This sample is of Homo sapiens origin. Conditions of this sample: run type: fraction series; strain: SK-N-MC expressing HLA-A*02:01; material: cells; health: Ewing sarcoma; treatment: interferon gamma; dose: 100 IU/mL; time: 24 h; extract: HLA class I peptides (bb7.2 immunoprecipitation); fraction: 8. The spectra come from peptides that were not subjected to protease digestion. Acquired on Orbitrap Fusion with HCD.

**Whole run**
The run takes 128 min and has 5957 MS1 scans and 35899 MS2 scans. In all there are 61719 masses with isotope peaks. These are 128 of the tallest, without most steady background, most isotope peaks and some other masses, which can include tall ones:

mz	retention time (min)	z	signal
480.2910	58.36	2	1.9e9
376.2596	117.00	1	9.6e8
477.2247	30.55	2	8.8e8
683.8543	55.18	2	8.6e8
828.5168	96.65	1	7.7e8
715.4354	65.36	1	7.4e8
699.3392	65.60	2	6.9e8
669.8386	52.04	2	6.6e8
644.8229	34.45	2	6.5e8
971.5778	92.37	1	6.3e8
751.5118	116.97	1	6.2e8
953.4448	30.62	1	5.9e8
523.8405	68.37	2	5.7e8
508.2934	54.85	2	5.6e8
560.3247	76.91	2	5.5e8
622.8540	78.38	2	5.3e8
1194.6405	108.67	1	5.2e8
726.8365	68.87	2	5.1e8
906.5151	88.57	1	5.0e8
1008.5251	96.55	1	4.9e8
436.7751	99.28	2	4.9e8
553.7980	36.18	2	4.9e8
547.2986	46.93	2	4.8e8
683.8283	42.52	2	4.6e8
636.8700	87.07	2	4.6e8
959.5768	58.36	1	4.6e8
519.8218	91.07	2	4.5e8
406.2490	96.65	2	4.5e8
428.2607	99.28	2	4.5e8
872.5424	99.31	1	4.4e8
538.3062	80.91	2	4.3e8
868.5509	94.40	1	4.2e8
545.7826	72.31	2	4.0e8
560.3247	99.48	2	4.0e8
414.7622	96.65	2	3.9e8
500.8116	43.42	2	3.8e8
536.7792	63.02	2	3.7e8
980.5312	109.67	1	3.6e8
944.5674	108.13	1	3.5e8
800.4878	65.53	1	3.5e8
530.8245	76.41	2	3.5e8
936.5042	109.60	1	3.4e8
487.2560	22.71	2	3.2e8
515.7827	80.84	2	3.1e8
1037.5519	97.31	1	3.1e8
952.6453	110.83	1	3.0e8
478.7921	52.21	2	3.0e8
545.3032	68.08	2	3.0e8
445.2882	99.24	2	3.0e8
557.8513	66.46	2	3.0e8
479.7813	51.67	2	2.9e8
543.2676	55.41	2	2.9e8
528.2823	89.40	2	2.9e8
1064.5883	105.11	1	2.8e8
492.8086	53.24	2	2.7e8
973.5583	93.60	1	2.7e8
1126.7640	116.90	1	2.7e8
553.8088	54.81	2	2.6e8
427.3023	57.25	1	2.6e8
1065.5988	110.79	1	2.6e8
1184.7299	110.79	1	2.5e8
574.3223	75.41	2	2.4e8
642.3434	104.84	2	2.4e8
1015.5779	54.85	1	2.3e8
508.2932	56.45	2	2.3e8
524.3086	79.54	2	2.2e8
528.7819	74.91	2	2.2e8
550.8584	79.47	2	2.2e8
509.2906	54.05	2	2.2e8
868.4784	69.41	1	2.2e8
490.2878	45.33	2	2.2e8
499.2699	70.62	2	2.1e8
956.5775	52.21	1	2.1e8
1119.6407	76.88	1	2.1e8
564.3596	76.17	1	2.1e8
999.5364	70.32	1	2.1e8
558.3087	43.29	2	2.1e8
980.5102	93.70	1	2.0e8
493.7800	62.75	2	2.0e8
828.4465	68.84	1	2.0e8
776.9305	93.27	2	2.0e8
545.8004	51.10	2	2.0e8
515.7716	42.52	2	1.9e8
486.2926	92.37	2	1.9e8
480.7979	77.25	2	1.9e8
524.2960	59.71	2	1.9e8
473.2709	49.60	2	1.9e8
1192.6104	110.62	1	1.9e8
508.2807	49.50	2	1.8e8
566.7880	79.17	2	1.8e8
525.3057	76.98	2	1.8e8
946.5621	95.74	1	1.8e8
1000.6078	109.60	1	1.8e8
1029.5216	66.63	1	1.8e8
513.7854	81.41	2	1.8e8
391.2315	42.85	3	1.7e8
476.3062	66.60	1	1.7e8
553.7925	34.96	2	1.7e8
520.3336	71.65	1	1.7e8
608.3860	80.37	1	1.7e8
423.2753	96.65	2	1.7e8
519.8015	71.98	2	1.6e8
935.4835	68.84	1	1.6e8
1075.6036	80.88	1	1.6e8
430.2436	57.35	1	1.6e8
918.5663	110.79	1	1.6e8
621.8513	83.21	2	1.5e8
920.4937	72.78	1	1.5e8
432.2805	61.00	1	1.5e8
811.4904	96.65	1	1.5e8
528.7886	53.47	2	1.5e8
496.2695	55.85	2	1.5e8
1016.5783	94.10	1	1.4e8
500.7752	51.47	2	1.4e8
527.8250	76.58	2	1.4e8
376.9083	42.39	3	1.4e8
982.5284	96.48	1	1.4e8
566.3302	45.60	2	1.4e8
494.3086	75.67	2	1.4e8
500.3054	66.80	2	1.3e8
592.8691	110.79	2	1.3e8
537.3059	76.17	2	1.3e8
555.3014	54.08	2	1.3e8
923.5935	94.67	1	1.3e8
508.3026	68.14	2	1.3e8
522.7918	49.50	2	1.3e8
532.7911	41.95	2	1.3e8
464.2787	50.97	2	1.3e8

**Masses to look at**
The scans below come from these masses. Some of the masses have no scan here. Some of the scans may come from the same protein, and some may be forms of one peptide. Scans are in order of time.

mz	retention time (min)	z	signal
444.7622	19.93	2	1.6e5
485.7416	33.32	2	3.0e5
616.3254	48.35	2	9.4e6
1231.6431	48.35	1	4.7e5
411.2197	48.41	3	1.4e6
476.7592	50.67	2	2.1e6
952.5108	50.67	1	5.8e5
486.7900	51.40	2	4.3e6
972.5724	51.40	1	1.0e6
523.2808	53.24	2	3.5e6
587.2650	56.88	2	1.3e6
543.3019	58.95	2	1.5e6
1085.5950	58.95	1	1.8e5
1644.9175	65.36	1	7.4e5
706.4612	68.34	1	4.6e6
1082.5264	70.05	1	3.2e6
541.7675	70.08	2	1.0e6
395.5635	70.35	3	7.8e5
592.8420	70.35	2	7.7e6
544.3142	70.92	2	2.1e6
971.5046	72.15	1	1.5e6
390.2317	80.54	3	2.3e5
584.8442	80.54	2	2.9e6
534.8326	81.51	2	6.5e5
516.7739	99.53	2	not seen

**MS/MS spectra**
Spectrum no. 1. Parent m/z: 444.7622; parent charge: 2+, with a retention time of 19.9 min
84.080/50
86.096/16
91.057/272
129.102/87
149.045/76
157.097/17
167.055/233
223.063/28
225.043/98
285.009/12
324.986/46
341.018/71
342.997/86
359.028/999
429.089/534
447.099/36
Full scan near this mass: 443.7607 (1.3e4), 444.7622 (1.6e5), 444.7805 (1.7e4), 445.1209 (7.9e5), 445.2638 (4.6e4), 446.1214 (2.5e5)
Fragment assignments: 84.080 immonium K-NH3; 86.096 immonium L/I; 157.097 a2+
Suggested sequence: SPKAGTSKL
Est. probability: 60%
Lower-ranked matches: another sequence or form, probability 40%

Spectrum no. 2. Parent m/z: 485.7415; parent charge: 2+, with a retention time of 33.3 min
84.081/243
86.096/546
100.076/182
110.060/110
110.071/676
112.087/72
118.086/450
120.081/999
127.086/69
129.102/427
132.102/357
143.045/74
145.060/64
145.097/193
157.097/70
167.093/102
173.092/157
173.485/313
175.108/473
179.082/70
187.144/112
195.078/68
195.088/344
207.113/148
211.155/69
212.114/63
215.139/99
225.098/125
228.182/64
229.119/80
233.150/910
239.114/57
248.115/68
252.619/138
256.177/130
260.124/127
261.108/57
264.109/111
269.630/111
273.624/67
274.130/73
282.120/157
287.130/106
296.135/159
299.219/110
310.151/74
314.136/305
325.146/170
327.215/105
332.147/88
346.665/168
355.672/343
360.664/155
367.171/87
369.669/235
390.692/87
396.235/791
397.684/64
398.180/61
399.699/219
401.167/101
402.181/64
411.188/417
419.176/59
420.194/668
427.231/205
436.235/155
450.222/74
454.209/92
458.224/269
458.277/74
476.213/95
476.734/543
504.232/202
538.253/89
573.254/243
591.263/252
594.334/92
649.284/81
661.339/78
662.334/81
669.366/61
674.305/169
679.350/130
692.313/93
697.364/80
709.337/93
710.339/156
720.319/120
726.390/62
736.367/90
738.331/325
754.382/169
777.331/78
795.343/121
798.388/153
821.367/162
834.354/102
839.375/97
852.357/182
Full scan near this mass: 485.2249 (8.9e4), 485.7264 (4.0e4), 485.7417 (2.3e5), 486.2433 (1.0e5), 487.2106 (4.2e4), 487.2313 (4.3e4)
Fragment assignments: 86.096 immonium L/I; 110.071 immonium H; 120.081 immonium F; 132.102 y1+; 145.097 a2+; 167.093 internal-HG-CO; 173.092 b2+; 195.088 internal-HG; 215.139 y2-H2O+; 225.098 internal-HS; 233.150 y2+; 239.114 internal-TH; 252.619 b5++; 264.109 internal-GHS-H2O; 282.120 internal-GHS; 287.130 b6-H2O++; 296.135 b6++; 310.151 b3+; 332.147 internal-HGH; 360.664 b7-H2O++; 367.171 b4+; 369.669 b7++; 390.692 y7-H2O++; 399.699 y7++; 411.188 b8-H2O++; 419.176 internal-HGHS; 420.194 b8++; 450.222 y8++; 476.734 precursor-H2O++; 504.232 b5+; 573.254 b6-H2O+; 591.263 b6+; 710.339 a7+; 720.319 b7-H2O+; 738.331 b7+; 798.388 y7+; 821.367 b8-H2O+; 839.375 b8+
Suggested sequence: ATHGHSFTL
Est. probability: 99%

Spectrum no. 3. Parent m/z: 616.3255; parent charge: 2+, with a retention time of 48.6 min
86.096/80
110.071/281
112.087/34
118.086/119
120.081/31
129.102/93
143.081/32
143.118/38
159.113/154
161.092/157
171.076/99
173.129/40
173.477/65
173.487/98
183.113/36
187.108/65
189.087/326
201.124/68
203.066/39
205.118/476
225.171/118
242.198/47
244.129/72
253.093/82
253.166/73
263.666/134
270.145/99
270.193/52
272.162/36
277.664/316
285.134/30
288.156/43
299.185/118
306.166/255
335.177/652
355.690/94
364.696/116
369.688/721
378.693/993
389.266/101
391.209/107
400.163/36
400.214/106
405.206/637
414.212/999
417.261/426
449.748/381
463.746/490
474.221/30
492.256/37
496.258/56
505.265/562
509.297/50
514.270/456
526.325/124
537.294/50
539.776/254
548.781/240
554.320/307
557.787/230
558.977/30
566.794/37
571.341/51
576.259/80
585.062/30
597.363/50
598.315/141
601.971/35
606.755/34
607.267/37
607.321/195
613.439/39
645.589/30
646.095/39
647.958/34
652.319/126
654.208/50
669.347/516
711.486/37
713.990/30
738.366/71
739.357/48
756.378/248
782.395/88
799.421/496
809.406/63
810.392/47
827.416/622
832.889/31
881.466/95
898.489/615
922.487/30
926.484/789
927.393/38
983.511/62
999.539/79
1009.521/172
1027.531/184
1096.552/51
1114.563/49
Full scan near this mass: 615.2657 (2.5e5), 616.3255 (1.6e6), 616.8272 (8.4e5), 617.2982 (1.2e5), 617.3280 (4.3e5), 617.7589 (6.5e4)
Fragment assignments: 86.096 immonium L/I; 110.071 immonium H; 112.087 immonium R-NH3; 118.086 y1+; 120.081 immonium F; 161.092 internal-TS-CO; 171.076 internal-TS-H2O; 173.129 internal-VT-CO; 183.113 internal-VT-H2O; 187.108 y2-H2O+; 189.087 internal-TS; 201.124 internal-VT; 203.066 internal-DS; 205.118 y2+; 242.198 a2+; 253.093 internal-HD; 253.166 b2-NH3+; 270.193 b2+; 272.162 internal-AVT; 285.134 internal-FH; 288.156 y3-H2O+; 306.166 y3+; 335.177 b5++; 369.688 b6-H2O++; 378.693 b6++; 389.266 a3+; 400.163 internal-FHD; 405.206 b7-H2O++; 414.212 b7++; 417.261 b3+; 463.746 b8++; 505.265 b9-H2O++; 514.270 b9++; 526.325 a4+; 537.294 b4-NH3+; 548.781 b10-H2O++; 554.320 b4+; 557.787 b10++; 607.321 precursor-H2O++; 652.319 b5-NH3+; 669.347 b5+; 738.366 b6-H2O+; 739.357 b6-NH3+; 756.378 b6+; 799.421 a7+; 809.406 b7-H2O+; 810.392 b7-NH3+; 827.416 b7+; 898.489 a8+; 926.484 b8+; 999.539 a9+; 1009.521 b9-H2O+; 1027.531 b9+; 1096.552 b10-H2O+; 1114.563 b10+
Suggested sequence: RLFHDSAVTSV
Est. probability: 99%

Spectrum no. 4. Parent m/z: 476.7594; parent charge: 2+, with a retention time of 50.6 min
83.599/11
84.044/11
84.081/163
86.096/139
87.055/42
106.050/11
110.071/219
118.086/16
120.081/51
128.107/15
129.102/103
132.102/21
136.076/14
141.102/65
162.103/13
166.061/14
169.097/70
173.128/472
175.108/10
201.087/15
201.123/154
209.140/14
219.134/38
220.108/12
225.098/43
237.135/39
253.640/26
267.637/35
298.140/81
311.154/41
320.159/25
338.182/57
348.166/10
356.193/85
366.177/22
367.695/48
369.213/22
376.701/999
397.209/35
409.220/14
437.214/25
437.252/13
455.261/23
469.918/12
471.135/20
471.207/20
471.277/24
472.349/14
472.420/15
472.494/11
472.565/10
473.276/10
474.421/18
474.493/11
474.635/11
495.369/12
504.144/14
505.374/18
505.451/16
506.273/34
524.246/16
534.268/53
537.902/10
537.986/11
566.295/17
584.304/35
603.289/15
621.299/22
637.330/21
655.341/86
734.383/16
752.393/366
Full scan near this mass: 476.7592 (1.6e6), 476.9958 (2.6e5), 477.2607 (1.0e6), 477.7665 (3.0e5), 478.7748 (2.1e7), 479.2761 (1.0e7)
Fragment assignments: 84.044 immonium E-H2O; 86.096 immonium L/I; 110.071 immonium H; 132.102 y1+; 141.102 internal-PA-CO; 169.097 internal-PA; 173.128 a2+; 201.087 internal-AE; 201.123 b2+; 209.140 internal-VH-CO; 219.134 y2+; 225.098 internal-HS; 237.135 internal-VH; 298.140 internal-PAE; 338.182 y3-H2O+; 348.166 internal-EVH-H2O; 356.193 y3+; 366.177 internal-EVH; 367.695 b7++; 369.213 b4+; 376.701 y7++; 397.209 internal-PAEV; 437.214 internal-AEVH; 437.252 y4-H2O+; 455.261 y4+; 534.268 internal-PAEVH; 566.295 y5-H2O+; 584.304 y5+; 621.299 internal-PAEVHS; 637.330 y6-H2O+; 655.341 y6+; 734.383 b7+; 752.393 y7+
Suggested sequence: SLPAEVHSL
Est. probability: 99%

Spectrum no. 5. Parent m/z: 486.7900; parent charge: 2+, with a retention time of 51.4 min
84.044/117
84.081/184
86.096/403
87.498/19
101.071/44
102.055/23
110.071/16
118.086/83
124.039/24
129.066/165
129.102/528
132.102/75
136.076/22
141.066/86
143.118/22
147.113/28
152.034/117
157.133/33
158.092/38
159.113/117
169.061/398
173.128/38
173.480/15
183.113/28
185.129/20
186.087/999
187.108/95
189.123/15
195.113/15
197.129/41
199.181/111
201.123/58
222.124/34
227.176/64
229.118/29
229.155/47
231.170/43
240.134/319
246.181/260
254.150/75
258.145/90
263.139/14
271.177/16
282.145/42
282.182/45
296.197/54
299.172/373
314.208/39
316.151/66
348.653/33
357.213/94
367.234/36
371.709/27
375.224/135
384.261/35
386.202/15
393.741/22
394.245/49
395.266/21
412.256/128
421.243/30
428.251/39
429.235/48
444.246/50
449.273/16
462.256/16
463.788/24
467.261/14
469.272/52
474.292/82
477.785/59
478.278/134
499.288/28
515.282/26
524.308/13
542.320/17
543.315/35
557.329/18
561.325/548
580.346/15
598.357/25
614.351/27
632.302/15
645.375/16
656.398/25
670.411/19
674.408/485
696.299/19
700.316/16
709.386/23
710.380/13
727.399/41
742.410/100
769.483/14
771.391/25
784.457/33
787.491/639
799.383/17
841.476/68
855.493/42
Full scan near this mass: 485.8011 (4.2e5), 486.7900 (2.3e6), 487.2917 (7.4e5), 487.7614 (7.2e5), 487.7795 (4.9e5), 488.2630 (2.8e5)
Fragment assignments: 84.044 immonium E-H2O; 84.081 immonium K-NH3; 86.096 immonium L/I; 101.071 immonium Q; 102.055 immonium E; 118.086 y1+; 158.092 a2+; 159.113 internal-SV-CO; 169.061 b2-NH3+; 173.128 internal-IS-CO; 183.113 internal-IS-H2O; 186.087 b2+; 187.108 internal-SV; 199.181 internal-LI-CO; 201.123 internal-IS; 227.176 internal-LI; 229.118 internal-VE; 229.155 y2-NH3+; 240.134 internal-EK-H2O; 246.181 y2+; 258.145 internal-EK; 271.177 a3+; 282.145 b3-NH3+; 296.197 internal-LIS-H2O; 299.172 b3+; 314.208 internal-LIS; 316.151 internal-SVE; 357.213 y3-H2O+; 375.224 y3+; 384.261 a4+; 412.256 b4+; 428.251 b8++; 429.235 internal-ISVE; 444.246 internal-SVEK; 449.273 y8-H2O++; 474.292 y4+; 477.785 precursor-H2O++; 478.278 precursor-NH3++; 499.288 b5+; 543.315 y5-H2O+; 561.325 y5+; 580.346 b6-H2O+; 598.357 b6+; 656.398 y6-H2O+; 674.408 y6+; 709.386 b7-H2O+; 727.399 b7+; 769.483 y7-H2O+; 787.491 y7+; 855.493 b8+
Suggested sequence: GQLISVEKV
Est. probability: 99%

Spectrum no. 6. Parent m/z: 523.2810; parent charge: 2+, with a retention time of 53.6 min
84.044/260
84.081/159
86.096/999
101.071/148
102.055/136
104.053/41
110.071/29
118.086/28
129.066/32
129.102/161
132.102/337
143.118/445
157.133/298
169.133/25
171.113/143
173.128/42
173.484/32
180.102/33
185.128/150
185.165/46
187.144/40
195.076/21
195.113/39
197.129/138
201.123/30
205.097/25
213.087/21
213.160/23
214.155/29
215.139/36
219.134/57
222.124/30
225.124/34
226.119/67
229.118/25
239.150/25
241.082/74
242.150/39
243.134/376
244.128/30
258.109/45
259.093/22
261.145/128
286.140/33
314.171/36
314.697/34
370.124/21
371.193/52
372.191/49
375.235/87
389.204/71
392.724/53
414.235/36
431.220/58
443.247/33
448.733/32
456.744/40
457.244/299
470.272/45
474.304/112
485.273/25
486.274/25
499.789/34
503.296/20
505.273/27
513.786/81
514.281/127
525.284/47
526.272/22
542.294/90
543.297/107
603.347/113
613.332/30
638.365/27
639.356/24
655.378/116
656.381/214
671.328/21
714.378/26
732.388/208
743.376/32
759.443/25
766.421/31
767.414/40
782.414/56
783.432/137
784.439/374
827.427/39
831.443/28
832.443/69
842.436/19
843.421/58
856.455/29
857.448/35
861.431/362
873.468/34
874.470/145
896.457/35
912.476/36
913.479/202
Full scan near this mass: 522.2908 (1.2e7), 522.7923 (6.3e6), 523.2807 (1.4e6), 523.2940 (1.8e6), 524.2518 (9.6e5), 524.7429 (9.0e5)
Fragment assignments: 84.044 immonium E-H2O; 86.096 immonium L/I; 102.055 immonium E; 132.102 y1+; 157.133 a2+; 185.128 b2+; 201.123 y2-H2O+; 219.134 y2+; 314.171 b3+; 375.235 y3+; 431.220 y7++; 474.304 y4+; 603.347 y5+; 671.328 b6+; 714.378 y6-H2O+; 732.388 y6+; 827.427 b7+; 843.421 y7-H2O+; 861.431 y7+
Suggested sequence: ALEEEVRSL
Est. probability: 99%
Probable co-eluting peptide: GLDKQIQEL (2+, m/z 522.29): 171.113 b2+; 261.145 y2+; 286.140 b3+; 389.204 y3+; 414.235 b4+; 542.294 b5+; 655.378 b6+; 783.432 b7+; 873.468 y7+; 912.476 b8+

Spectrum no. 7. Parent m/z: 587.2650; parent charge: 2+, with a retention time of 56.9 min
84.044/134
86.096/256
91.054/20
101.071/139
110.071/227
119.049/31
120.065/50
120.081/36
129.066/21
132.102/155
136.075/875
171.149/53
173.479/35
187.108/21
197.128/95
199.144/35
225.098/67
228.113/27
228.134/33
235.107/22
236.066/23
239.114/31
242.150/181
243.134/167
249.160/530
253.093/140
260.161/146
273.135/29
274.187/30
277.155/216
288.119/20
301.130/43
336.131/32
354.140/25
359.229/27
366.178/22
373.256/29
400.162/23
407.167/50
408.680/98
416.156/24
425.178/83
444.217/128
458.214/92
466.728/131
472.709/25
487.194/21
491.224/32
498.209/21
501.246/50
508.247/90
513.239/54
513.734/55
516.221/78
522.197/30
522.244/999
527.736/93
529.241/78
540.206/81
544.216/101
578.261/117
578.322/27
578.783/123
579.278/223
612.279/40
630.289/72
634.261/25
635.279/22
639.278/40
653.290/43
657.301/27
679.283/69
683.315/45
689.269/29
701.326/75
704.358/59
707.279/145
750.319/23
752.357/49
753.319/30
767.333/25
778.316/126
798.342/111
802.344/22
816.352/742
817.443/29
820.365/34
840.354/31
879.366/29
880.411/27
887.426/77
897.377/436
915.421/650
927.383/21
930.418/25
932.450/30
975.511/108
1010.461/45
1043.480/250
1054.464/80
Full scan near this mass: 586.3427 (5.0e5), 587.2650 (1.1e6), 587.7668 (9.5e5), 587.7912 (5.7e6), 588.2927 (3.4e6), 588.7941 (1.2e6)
Fragment assignments: 86.096 immonium L/I; 110.071 immonium H; 120.065 y1+; 120.081 immonium F; 136.075 immonium Y; 249.160 a2+; 277.155 b2+; 400.162 internal-FDH; 416.156 internal-DHY; 487.194 internal-SFDH; 491.224 y4+; 527.736 b9++; 578.261 precursor-H2O++; 753.319 y6+; 802.344 b7-H2O+; 820.365 b7+; 840.354 y7+; 879.366 y8-H2O+; 897.377 y8+; 1010.461 y9+; 1054.464 b9+
Suggested sequence: YLGSFDHYAT
Est. probability: 99%

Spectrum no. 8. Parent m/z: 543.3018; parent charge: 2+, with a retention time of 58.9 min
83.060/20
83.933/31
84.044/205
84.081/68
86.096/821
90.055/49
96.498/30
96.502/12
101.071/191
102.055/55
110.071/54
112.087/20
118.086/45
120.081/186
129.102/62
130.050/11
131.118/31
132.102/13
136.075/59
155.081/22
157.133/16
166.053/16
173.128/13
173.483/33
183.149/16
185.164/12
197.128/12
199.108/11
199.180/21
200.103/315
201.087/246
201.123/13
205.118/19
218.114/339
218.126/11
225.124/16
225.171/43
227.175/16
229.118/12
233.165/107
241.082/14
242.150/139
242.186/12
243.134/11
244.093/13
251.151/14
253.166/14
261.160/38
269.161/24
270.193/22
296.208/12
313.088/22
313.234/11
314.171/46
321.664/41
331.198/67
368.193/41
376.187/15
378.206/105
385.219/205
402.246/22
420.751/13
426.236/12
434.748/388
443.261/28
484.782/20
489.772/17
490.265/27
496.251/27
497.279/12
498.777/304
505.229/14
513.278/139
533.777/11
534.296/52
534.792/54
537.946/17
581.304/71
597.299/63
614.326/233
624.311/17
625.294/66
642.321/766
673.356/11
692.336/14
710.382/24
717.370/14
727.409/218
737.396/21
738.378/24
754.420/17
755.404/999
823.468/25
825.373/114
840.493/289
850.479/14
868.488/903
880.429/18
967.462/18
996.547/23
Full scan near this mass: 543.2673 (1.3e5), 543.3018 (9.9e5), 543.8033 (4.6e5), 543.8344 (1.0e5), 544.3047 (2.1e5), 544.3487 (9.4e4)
Fragment assignments: 84.044 immonium E-H2O; 86.096 immonium L/I; 90.055 y1+; 101.071 immonium Q; 102.055 immonium E; 112.087 immonium R-NH3; 199.180 internal-LL-CO; 200.103 y2-H2O+; 201.087 y2-NH3+; 201.123 internal-LD-CO; 218.114 y2+; 225.124 internal-EL-H2O; 227.175 internal-LL; 229.118 internal-LD; 242.150 internal-LQ; 243.134 internal-EL; 244.093 internal-DQ; 253.166 b2-NH3+; 270.193 b2+; 314.171 y3-NH3+; 321.664 b5++; 331.198 y3+; 368.193 b3-NH3+; 378.206 b6++; 385.219 b3+; 426.236 b7-NH3++; 434.748 b7++; 489.772 b8-H2O++; 490.265 b8-NH3++; 496.251 b4-NH3+; 498.777 b8++; 513.278 b4+; 534.296 precursor-H2O++; 534.792 precursor-NH3++; 614.326 a5+; 624.311 b5-H2O+; 625.294 b5-NH3+; 642.321 b5+; 727.409 a6+; 737.396 b6-H2O+; 738.378 b6-NH3+; 755.404 b6+; 840.493 a7+; 850.479 b7-H2O+; 868.488 b7+; 996.547 b8+
Suggested sequence: RLDQELLQA
Est. probability: 99%

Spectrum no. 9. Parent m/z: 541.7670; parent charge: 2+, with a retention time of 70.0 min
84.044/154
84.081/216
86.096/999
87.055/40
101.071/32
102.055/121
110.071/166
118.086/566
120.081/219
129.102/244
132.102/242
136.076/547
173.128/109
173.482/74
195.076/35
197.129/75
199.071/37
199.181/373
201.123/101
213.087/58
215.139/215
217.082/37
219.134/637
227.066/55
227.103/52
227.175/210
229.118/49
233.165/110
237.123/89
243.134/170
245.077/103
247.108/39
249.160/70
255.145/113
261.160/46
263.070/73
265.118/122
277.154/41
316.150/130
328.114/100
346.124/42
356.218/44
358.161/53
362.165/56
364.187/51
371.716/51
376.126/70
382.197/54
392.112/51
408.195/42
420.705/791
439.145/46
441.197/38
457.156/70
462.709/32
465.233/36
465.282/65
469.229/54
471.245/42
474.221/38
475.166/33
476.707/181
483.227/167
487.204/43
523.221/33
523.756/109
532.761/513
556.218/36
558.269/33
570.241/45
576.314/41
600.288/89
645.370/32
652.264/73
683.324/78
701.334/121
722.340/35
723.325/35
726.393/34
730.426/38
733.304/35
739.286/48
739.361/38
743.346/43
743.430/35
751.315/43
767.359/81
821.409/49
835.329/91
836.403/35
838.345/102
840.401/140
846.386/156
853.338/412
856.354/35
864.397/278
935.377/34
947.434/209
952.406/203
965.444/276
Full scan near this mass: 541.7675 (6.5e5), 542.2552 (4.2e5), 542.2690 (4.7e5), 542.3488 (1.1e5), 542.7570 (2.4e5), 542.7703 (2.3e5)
Fragment assignments: 84.044 immonium E-H2O; 86.096 immonium L/I; 102.055 immonium E; 118.086 y1+; 136.076 immonium Y; 199.181 a2+; 201.123 y2-H2O+; 215.139 internal-LE-CO; 217.082 internal-ED-CO; 219.134 y2+; 227.066 internal-ED-H2O; 227.175 b2+; 237.123 internal-TY-CO; 243.134 internal-LE; 245.077 internal-ED; 247.108 internal-TY-H2O; 265.118 internal-TY; 328.114 internal-DET-H2O; 346.124 internal-DET; 356.218 b3+; 358.161 internal-LED; 364.187 y3-H2O+; 382.197 y3+; 465.233 y4-H2O+; 471.245 b4+; 475.166 internal-EDET; 487.204 internal-LEDE; 532.761 precursor-H2O++; 600.288 b5+; 683.324 b6-H2O+; 701.334 b6+; 836.403 a7+; 838.345 y7-H2O+; 846.386 b7-H2O+; 856.354 y7+; 864.397 b7+; 947.434 b8-H2O+; 965.444 b8+
Suggested sequence: LLEDETYTV
Est. probability: 99%

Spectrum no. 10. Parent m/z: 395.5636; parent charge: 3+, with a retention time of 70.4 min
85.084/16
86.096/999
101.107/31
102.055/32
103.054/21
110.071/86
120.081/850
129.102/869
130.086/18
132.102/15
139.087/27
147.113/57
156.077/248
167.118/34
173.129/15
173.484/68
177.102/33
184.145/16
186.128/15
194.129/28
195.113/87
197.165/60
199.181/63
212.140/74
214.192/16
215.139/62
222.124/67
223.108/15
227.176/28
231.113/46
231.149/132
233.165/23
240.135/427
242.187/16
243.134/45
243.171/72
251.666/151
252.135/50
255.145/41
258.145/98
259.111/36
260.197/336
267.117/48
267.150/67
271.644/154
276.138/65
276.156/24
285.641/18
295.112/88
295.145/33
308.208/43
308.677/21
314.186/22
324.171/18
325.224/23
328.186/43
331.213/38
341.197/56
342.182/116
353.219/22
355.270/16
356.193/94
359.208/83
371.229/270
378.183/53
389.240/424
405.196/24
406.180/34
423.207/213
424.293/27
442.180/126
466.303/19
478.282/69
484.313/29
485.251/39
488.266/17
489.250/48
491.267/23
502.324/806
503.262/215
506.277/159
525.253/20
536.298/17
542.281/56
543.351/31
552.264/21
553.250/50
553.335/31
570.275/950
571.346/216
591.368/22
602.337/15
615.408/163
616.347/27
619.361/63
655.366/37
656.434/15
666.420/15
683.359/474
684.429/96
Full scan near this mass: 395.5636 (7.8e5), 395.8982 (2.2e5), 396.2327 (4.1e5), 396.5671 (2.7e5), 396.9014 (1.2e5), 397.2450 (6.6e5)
Fragment assignments: 86.096 immonium L/I; 101.107 a1+; 102.055 immonium E; 120.081 immonium F; 132.102 y1+; 199.181 internal-LI-CO; 212.140 b2-CH4SO+; 215.139 internal-IE-CO; 227.176 internal-LI; 240.135 internal-EK-H2O; 242.187 y2-H2O+; 243.134 internal-IE; 243.171 y2-NH3+; 251.666 y4++; 258.145 internal-EK; 259.111 b2-NH3+; 260.197 y2+; 267.117 internal-M(+15.99)F-CO; 267.150 internal-FF-CO; 276.138 b2+; 285.641 b4++; 295.112 internal-M(+15.99)F; 295.145 internal-FF; 308.208 y5++; 342.182 b5++; 359.208 b3-CH4SO+; 371.229 y3-H2O+; 389.240 y3+; 405.196 b3-H2O+; 406.180 b3-NH3+; 423.207 b3+; 442.180 internal-M(+15.99)FF; 484.313 y4-H2O+; 502.324 y4+; 506.277 b4-CH4SO+; 542.281 a4+; 552.264 b4-H2O+; 553.250 b4-NH3+; 570.275 b4+; 615.408 y5+; 619.361 b5-CH4SO+; 655.366 a5+; 683.359 b5+
Suggested sequence: KM(+15.99)FFLIEKI
Est. probability: 99%

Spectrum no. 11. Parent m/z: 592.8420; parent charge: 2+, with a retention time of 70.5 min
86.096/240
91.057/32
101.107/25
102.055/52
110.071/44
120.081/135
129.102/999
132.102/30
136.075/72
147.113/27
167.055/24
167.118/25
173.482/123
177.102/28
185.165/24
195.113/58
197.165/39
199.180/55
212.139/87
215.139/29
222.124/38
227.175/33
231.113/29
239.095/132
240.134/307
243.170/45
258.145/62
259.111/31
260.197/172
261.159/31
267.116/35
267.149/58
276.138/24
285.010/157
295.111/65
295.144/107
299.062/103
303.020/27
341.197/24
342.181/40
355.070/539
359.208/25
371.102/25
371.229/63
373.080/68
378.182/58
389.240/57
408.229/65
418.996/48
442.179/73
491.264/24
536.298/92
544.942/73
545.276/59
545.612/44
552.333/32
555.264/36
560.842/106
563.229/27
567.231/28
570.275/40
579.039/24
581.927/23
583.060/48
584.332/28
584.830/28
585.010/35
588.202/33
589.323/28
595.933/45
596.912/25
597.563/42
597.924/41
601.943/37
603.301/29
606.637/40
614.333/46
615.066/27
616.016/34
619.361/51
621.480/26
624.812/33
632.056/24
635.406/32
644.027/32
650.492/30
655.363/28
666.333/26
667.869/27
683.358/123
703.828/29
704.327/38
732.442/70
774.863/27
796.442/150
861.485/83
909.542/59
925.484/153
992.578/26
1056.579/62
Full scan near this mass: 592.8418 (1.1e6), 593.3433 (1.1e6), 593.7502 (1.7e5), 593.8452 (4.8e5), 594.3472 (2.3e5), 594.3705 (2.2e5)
The same neutral mass as scan 10, at another charge and at about the same time. The peaks in common include scan 10's b2+, b4+, b5+, b5++, y1+, y2+ and y3+.
Fragment assignments: 86.096 immonium L/I; 101.107 a1+; 102.055 immonium E; 120.081 immonium F; 132.102 y1+; 212.139 b2-CH4SO+; 243.170 y2-NH3+; 259.111 b2-NH3+; 260.197 y2+; 276.138 b2+; 342.181 b5++; 359.208 b3-CH4SO+; 371.229 y3-H2O+; 389.240 y3+; 408.229 internal-FFL; 442.179 internal-M(+15.99)FF; 555.264 internal-M(+15.99)FFL; 560.842 precursor-CH4SO++; 570.275 b4+; 584.332 precursor-NH3++; 584.830 precursor-NH3++ isotope; 619.361 b5-CH4SO+; 655.363 a5+; 666.333 b5-NH3+; 683.358 b5+; 732.442 b6-CH4SO+; 796.442 b6+; 861.485 b7-CH4SO+; 909.542 y7+; 925.484 b7+; 992.578 y8-CH4SO+; 1056.579 y8+
Suggested sequence: KM(+15.99)FFLIEKI
Est. probability: 99%

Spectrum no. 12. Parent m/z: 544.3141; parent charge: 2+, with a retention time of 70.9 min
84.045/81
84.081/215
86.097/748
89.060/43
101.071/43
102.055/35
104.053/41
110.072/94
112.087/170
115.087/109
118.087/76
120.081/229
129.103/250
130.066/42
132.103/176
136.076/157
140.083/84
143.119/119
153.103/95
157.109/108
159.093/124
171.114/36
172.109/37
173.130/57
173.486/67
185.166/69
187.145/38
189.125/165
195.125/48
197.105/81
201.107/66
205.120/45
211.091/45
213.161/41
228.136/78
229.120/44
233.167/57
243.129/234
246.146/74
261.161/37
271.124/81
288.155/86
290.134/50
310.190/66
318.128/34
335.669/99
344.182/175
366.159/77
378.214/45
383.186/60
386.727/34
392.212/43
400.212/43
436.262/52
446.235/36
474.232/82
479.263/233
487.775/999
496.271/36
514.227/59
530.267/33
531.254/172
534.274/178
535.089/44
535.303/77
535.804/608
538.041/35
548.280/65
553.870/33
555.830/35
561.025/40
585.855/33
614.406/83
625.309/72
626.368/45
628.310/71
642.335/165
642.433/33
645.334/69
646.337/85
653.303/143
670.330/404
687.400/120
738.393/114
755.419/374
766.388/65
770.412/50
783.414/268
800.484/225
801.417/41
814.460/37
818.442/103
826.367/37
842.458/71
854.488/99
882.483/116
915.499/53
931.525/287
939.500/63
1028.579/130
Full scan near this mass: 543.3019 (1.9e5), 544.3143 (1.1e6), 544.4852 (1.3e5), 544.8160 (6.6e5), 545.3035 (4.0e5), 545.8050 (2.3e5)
Fragment assignments: 86.097 immonium L/I; 104.053 immonium M; 112.087 immonium R-NH3; 132.103 y1+; 159.093 immonium W; 171.114 y2-H2O+; 189.125 y2+; 271.124 b2-NH3+; 288.155 b2+; 335.669 b5-NH3++; 344.182 b5++; 392.212 b6-NH3++; 400.212 internal-WGR; 446.235 a3+; 474.232 b3+; 514.227 b4-NH3+; 531.254 b4+; 535.804 precursor-NH3++; 614.406 y6+; 670.330 b5-NH3+; 783.414 b6-NH3+; 800.484 y7+; 882.483 b7-NH3+; 931.525 y8+; 939.500 b8-NH3+
Suggested sequence: RMWGRLVGL
Est. probability: 99%

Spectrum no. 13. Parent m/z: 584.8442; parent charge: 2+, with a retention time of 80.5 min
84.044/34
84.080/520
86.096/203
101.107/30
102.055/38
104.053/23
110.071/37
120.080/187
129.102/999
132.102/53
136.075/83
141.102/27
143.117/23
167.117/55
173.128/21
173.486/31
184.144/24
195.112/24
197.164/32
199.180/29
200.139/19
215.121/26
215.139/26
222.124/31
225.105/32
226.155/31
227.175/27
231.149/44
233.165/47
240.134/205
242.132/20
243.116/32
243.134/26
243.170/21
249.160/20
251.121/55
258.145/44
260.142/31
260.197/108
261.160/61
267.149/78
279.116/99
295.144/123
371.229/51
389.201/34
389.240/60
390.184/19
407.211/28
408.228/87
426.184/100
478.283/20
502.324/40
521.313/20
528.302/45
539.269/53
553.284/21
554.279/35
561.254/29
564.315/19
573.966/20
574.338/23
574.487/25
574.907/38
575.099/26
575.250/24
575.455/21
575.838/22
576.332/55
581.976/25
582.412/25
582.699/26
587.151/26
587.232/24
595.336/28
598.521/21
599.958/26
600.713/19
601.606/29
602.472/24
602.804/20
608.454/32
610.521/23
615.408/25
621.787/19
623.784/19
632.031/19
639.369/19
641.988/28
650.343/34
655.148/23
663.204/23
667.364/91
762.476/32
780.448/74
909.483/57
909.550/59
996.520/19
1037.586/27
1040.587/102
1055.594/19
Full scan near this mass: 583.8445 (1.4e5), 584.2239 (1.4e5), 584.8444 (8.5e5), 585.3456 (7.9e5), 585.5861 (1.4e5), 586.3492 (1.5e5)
Against scan 10, the neutral mass is about 16.00 Da lighter. Shared peaks include scan 10's y1+, y2+, y3+, y4+ and y5+. Shifted by that mass: that scan's b2+ to 260.142, b3+ to 407.211, b4+ to 554.279, b5+ to 667.364.
Fragment assignments: 84.044 immonium E-H2O; 84.080 immonium K-NH3; 86.096 immonium L/I; 101.107 a1+; 102.055 immonium E; 104.053 immonium M; 120.080 immonium F; 132.102 y1+; 242.132 b2-H2O+; 243.116 b2-NH3+; 243.170 y2-NH3+; 260.142 b2+; 260.197 y2+; 371.229 y3-H2O+; 389.201 b3-H2O+; 389.240 y3+; 390.184 b3-NH3+; 407.211 b3+; 408.228 internal-FFL; 426.184 internal-MFF; 502.324 y4+; 521.313 internal-FFLI; 539.269 internal-MFFL; 554.279 b4+; 575.838 precursor-H2O++; 576.332 precursor-NH3++; 615.408 y5+; 639.369 a5+; 650.343 b5-NH3+; 667.364 b5+; 762.476 y6+; 780.448 b6+; 909.483 b7+; 909.550 y7+; 1037.586 b8+; 1040.587 y8+
Suggested sequence: KMFFLIEKI
Est. probability: 99%

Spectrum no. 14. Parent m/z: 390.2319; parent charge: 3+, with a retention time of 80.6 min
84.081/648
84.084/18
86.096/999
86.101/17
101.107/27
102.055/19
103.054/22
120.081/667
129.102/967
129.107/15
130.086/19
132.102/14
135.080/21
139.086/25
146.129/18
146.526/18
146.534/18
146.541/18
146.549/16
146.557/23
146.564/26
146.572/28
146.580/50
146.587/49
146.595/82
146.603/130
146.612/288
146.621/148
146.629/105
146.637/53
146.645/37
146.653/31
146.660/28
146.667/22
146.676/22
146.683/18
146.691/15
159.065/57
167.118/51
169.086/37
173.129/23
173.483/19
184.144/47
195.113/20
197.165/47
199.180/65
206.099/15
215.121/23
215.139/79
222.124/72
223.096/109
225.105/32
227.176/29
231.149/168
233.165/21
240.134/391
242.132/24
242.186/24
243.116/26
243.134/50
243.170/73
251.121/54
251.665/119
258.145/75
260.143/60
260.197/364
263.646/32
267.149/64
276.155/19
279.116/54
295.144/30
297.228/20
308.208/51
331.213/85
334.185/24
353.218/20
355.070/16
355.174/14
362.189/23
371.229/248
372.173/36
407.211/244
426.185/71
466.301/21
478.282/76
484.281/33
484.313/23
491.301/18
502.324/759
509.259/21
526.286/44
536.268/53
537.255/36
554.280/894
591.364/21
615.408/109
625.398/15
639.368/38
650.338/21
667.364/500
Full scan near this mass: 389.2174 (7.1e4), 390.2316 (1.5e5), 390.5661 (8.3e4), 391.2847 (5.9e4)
The same neutral mass as scan 13, in a different charge state and at about the same time. The peaks in common include that scan's b2+, b3+, b4+, b5+, y1+, y2+, y4+ and y5+.
Fragment assignments: 84.081 immonium K-NH3; 86.096 immonium L/I; 101.107 a1+; 102.055 immonium E; 120.081 immonium F; 132.102 y1+; 199.180 internal-LI-CO; 215.139 internal-IE-CO; 227.176 internal-LI; 240.134 internal-EK-H2O; 242.132 b2-H2O+; 242.186 y2-H2O+; 243.116 b2-NH3+; 243.134 internal-IE; 243.170 y2-NH3+; 251.121 internal-MF-CO; 251.665 y4++; 258.145 internal-EK; 260.143 b2+; 260.197 y2+; 267.149 internal-FF-CO; 279.116 internal-MF; 295.144 internal-FF; 308.208 y5++; 334.185 b5++; 371.229 y3-H2O+; 407.211 b3+; 426.185 internal-MFF; 484.313 y4-H2O+; 502.324 y4+; 526.286 a4+; 536.268 b4-H2O+; 537.255 b4-NH3+; 554.280 b4+; 615.408 y5+; 639.368 a5+; 650.338 b5-NH3+; 667.364 b5+
Suggested sequence: KMFFLIEKI
Est. probability: 99%

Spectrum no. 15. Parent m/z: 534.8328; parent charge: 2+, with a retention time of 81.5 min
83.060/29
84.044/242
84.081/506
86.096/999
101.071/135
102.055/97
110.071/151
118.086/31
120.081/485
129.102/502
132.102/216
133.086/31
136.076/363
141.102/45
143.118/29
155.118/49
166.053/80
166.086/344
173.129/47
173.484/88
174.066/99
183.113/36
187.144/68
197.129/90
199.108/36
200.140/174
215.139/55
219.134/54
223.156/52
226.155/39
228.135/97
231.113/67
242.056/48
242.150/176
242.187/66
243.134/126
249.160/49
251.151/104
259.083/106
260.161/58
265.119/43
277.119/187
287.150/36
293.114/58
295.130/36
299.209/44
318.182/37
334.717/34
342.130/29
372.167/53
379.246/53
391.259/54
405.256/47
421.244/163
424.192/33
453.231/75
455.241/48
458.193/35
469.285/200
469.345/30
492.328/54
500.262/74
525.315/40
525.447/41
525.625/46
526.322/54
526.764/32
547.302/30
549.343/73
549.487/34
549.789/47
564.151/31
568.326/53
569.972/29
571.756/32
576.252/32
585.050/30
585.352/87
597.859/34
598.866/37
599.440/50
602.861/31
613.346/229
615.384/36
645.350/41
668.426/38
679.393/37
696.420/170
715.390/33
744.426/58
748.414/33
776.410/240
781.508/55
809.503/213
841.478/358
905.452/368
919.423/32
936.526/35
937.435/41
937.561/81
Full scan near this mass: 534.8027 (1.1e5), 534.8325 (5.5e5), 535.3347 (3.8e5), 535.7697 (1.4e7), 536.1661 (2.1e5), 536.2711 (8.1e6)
Fragment assignments: 84.044 immonium Q-NH3; 84.081 immonium K-NH3; 86.096 immonium L/I; 101.071 immonium Q; 110.071 immonium H; 120.081 immonium F; 132.102 y1+; 242.150 y2-H2O+; 242.187 b2+; 243.134 y2-NH3+; 260.161 y2+; 318.182 internal-LGF; 379.246 b3+; 405.256 b7++; 455.241 internal-HLGF; 469.285 b8++; 492.328 b4+; 526.322 precursor-NH3++; 668.426 a6+; 679.393 b6-NH3+; 696.420 b6+; 781.508 a7+; 809.503 b7+; 937.561 b8+
Suggested sequence: KLHLGFIQI
Est. probability: 99%

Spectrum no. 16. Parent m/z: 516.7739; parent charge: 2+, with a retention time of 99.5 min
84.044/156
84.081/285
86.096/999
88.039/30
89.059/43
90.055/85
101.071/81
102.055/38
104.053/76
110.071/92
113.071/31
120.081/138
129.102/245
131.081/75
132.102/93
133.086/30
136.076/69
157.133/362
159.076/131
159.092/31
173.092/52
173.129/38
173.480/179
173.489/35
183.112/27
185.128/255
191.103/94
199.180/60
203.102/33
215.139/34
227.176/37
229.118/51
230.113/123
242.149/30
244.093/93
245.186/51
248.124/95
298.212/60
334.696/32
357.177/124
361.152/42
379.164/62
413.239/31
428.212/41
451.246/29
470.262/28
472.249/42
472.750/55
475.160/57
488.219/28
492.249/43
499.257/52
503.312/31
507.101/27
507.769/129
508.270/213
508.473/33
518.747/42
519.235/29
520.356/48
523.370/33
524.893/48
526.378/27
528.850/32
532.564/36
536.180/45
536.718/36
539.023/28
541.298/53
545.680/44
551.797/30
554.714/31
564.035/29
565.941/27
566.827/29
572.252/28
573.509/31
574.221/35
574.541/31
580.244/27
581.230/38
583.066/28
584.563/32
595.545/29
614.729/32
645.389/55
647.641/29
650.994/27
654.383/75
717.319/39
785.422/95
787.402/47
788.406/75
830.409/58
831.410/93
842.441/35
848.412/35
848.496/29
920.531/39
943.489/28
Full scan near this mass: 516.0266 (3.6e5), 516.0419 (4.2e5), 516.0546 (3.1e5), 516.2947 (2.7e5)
Fragment assignments: 84.044 immonium Q-NH3; 86.096 immonium L/I; 88.039 immonium D; 90.055 y1+; 101.071 immonium Q; 104.053 immonium M; 131.081 internal-GT-CO; 157.133 a2+; 159.076 internal-GT; 173.092 y2-H2O+; 185.128 b2+; 191.103 y2+; 199.180 internal-LL-CO; 227.176 internal-LL; 229.118 internal-LD; 230.113 y3-H2O+; 242.149 internal-QL; 244.093 internal-DQ; 248.124 y3+; 298.212 b3+; 357.177 internal-LDQ; 361.152 y4-H2O+; 379.164 y4+; 413.239 b4+; 470.262 internal-LLDQ; 488.219 internal-DQLM; 492.249 y5+; 507.769 precursor-H2O++; 541.298 b5+; 654.383 b6+; 717.319 y7-H2O+; 785.422 b7+; 830.409 y8-H2O+; 842.441 b8+; 848.412 y8+; 943.489 b9+
Suggested sequence: ALLDQLMGTA
Est. probability: 99%

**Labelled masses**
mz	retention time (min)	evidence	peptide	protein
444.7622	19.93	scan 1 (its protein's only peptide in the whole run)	SPKAGTSKL (uncertain)	TOPORS, if the peptide is right (rests on one peptide)
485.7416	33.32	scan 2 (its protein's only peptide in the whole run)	ATHGHSFTL	ANKRD42 (rests on one peptide)
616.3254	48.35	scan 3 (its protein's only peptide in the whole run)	RLFHDSAVTSV	DCAF4 (or a close relative) (rests on one peptide)
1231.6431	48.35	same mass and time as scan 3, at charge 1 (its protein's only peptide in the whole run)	RLFHDSAVTSV	DCAF4 (or a close relative) (rests on one peptide)
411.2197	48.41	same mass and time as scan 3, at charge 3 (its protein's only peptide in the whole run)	RLFHDSAVTSV	DCAF4 (or a close relative) (rests on one peptide)
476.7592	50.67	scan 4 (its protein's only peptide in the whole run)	SLPAEVHSL	PLAGL1 (rests on one peptide)
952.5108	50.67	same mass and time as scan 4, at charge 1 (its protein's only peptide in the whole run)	SLPAEVHSL	PLAGL1 (rests on one peptide)
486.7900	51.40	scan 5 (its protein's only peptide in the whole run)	GQLISVEKV	SLTM (rests on one peptide)
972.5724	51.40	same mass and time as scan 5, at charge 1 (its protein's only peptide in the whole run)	GQLISVEKV	SLTM (rests on one peptide)
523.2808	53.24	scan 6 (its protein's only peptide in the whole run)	ALEEEVRSL	SIPA1 (rests on one peptide)
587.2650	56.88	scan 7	YLGSFDHYAT	PTPRS (or a close relative)
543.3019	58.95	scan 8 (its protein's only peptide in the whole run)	RLDQELLQA	METTL25B (rests on one peptide)
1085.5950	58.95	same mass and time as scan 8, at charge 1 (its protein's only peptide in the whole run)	RLDQELLQA	METTL25B (rests on one peptide)
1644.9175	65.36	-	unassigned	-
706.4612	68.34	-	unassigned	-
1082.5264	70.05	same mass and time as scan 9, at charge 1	LLEDETYTV	PTPRS
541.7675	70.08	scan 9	LLEDETYTV	PTPRS
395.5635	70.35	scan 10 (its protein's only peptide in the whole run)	KM(+15.99)FFLIEKI	MX2 (rests on one peptide)
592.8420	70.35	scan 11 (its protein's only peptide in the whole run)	KM(+15.99)FFLIEKI	MX2 (rests on one peptide)
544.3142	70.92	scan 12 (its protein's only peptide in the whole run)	RMWGRLVGL	COX15 (rests on one peptide)
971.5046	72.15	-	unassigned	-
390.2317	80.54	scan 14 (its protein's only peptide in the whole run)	KMFFLIEKI	MX2 (rests on one peptide)
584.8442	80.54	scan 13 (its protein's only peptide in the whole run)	KMFFLIEKI	MX2 (rests on one peptide)
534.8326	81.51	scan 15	KLHLGFIQI	LUC7L
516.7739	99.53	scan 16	ALLDQLMGTA	LUC7L

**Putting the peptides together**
- Scans 7 and 9: 2 peptides of Receptor-type tyrosine-protein phosphatase S (PTPRS, Q13332). These scans cover residues 491-499 and 1939-1948 of its 1948 residues. 1 of the peptides could also come from a close relative.
- Scans 15 and 16: 2 peptides of Putative RNA-binding protein Luc7-like 1 (LUC7L, Q9NQ29). These scans cover residues 9-18 and 213-221 of its 371 residues.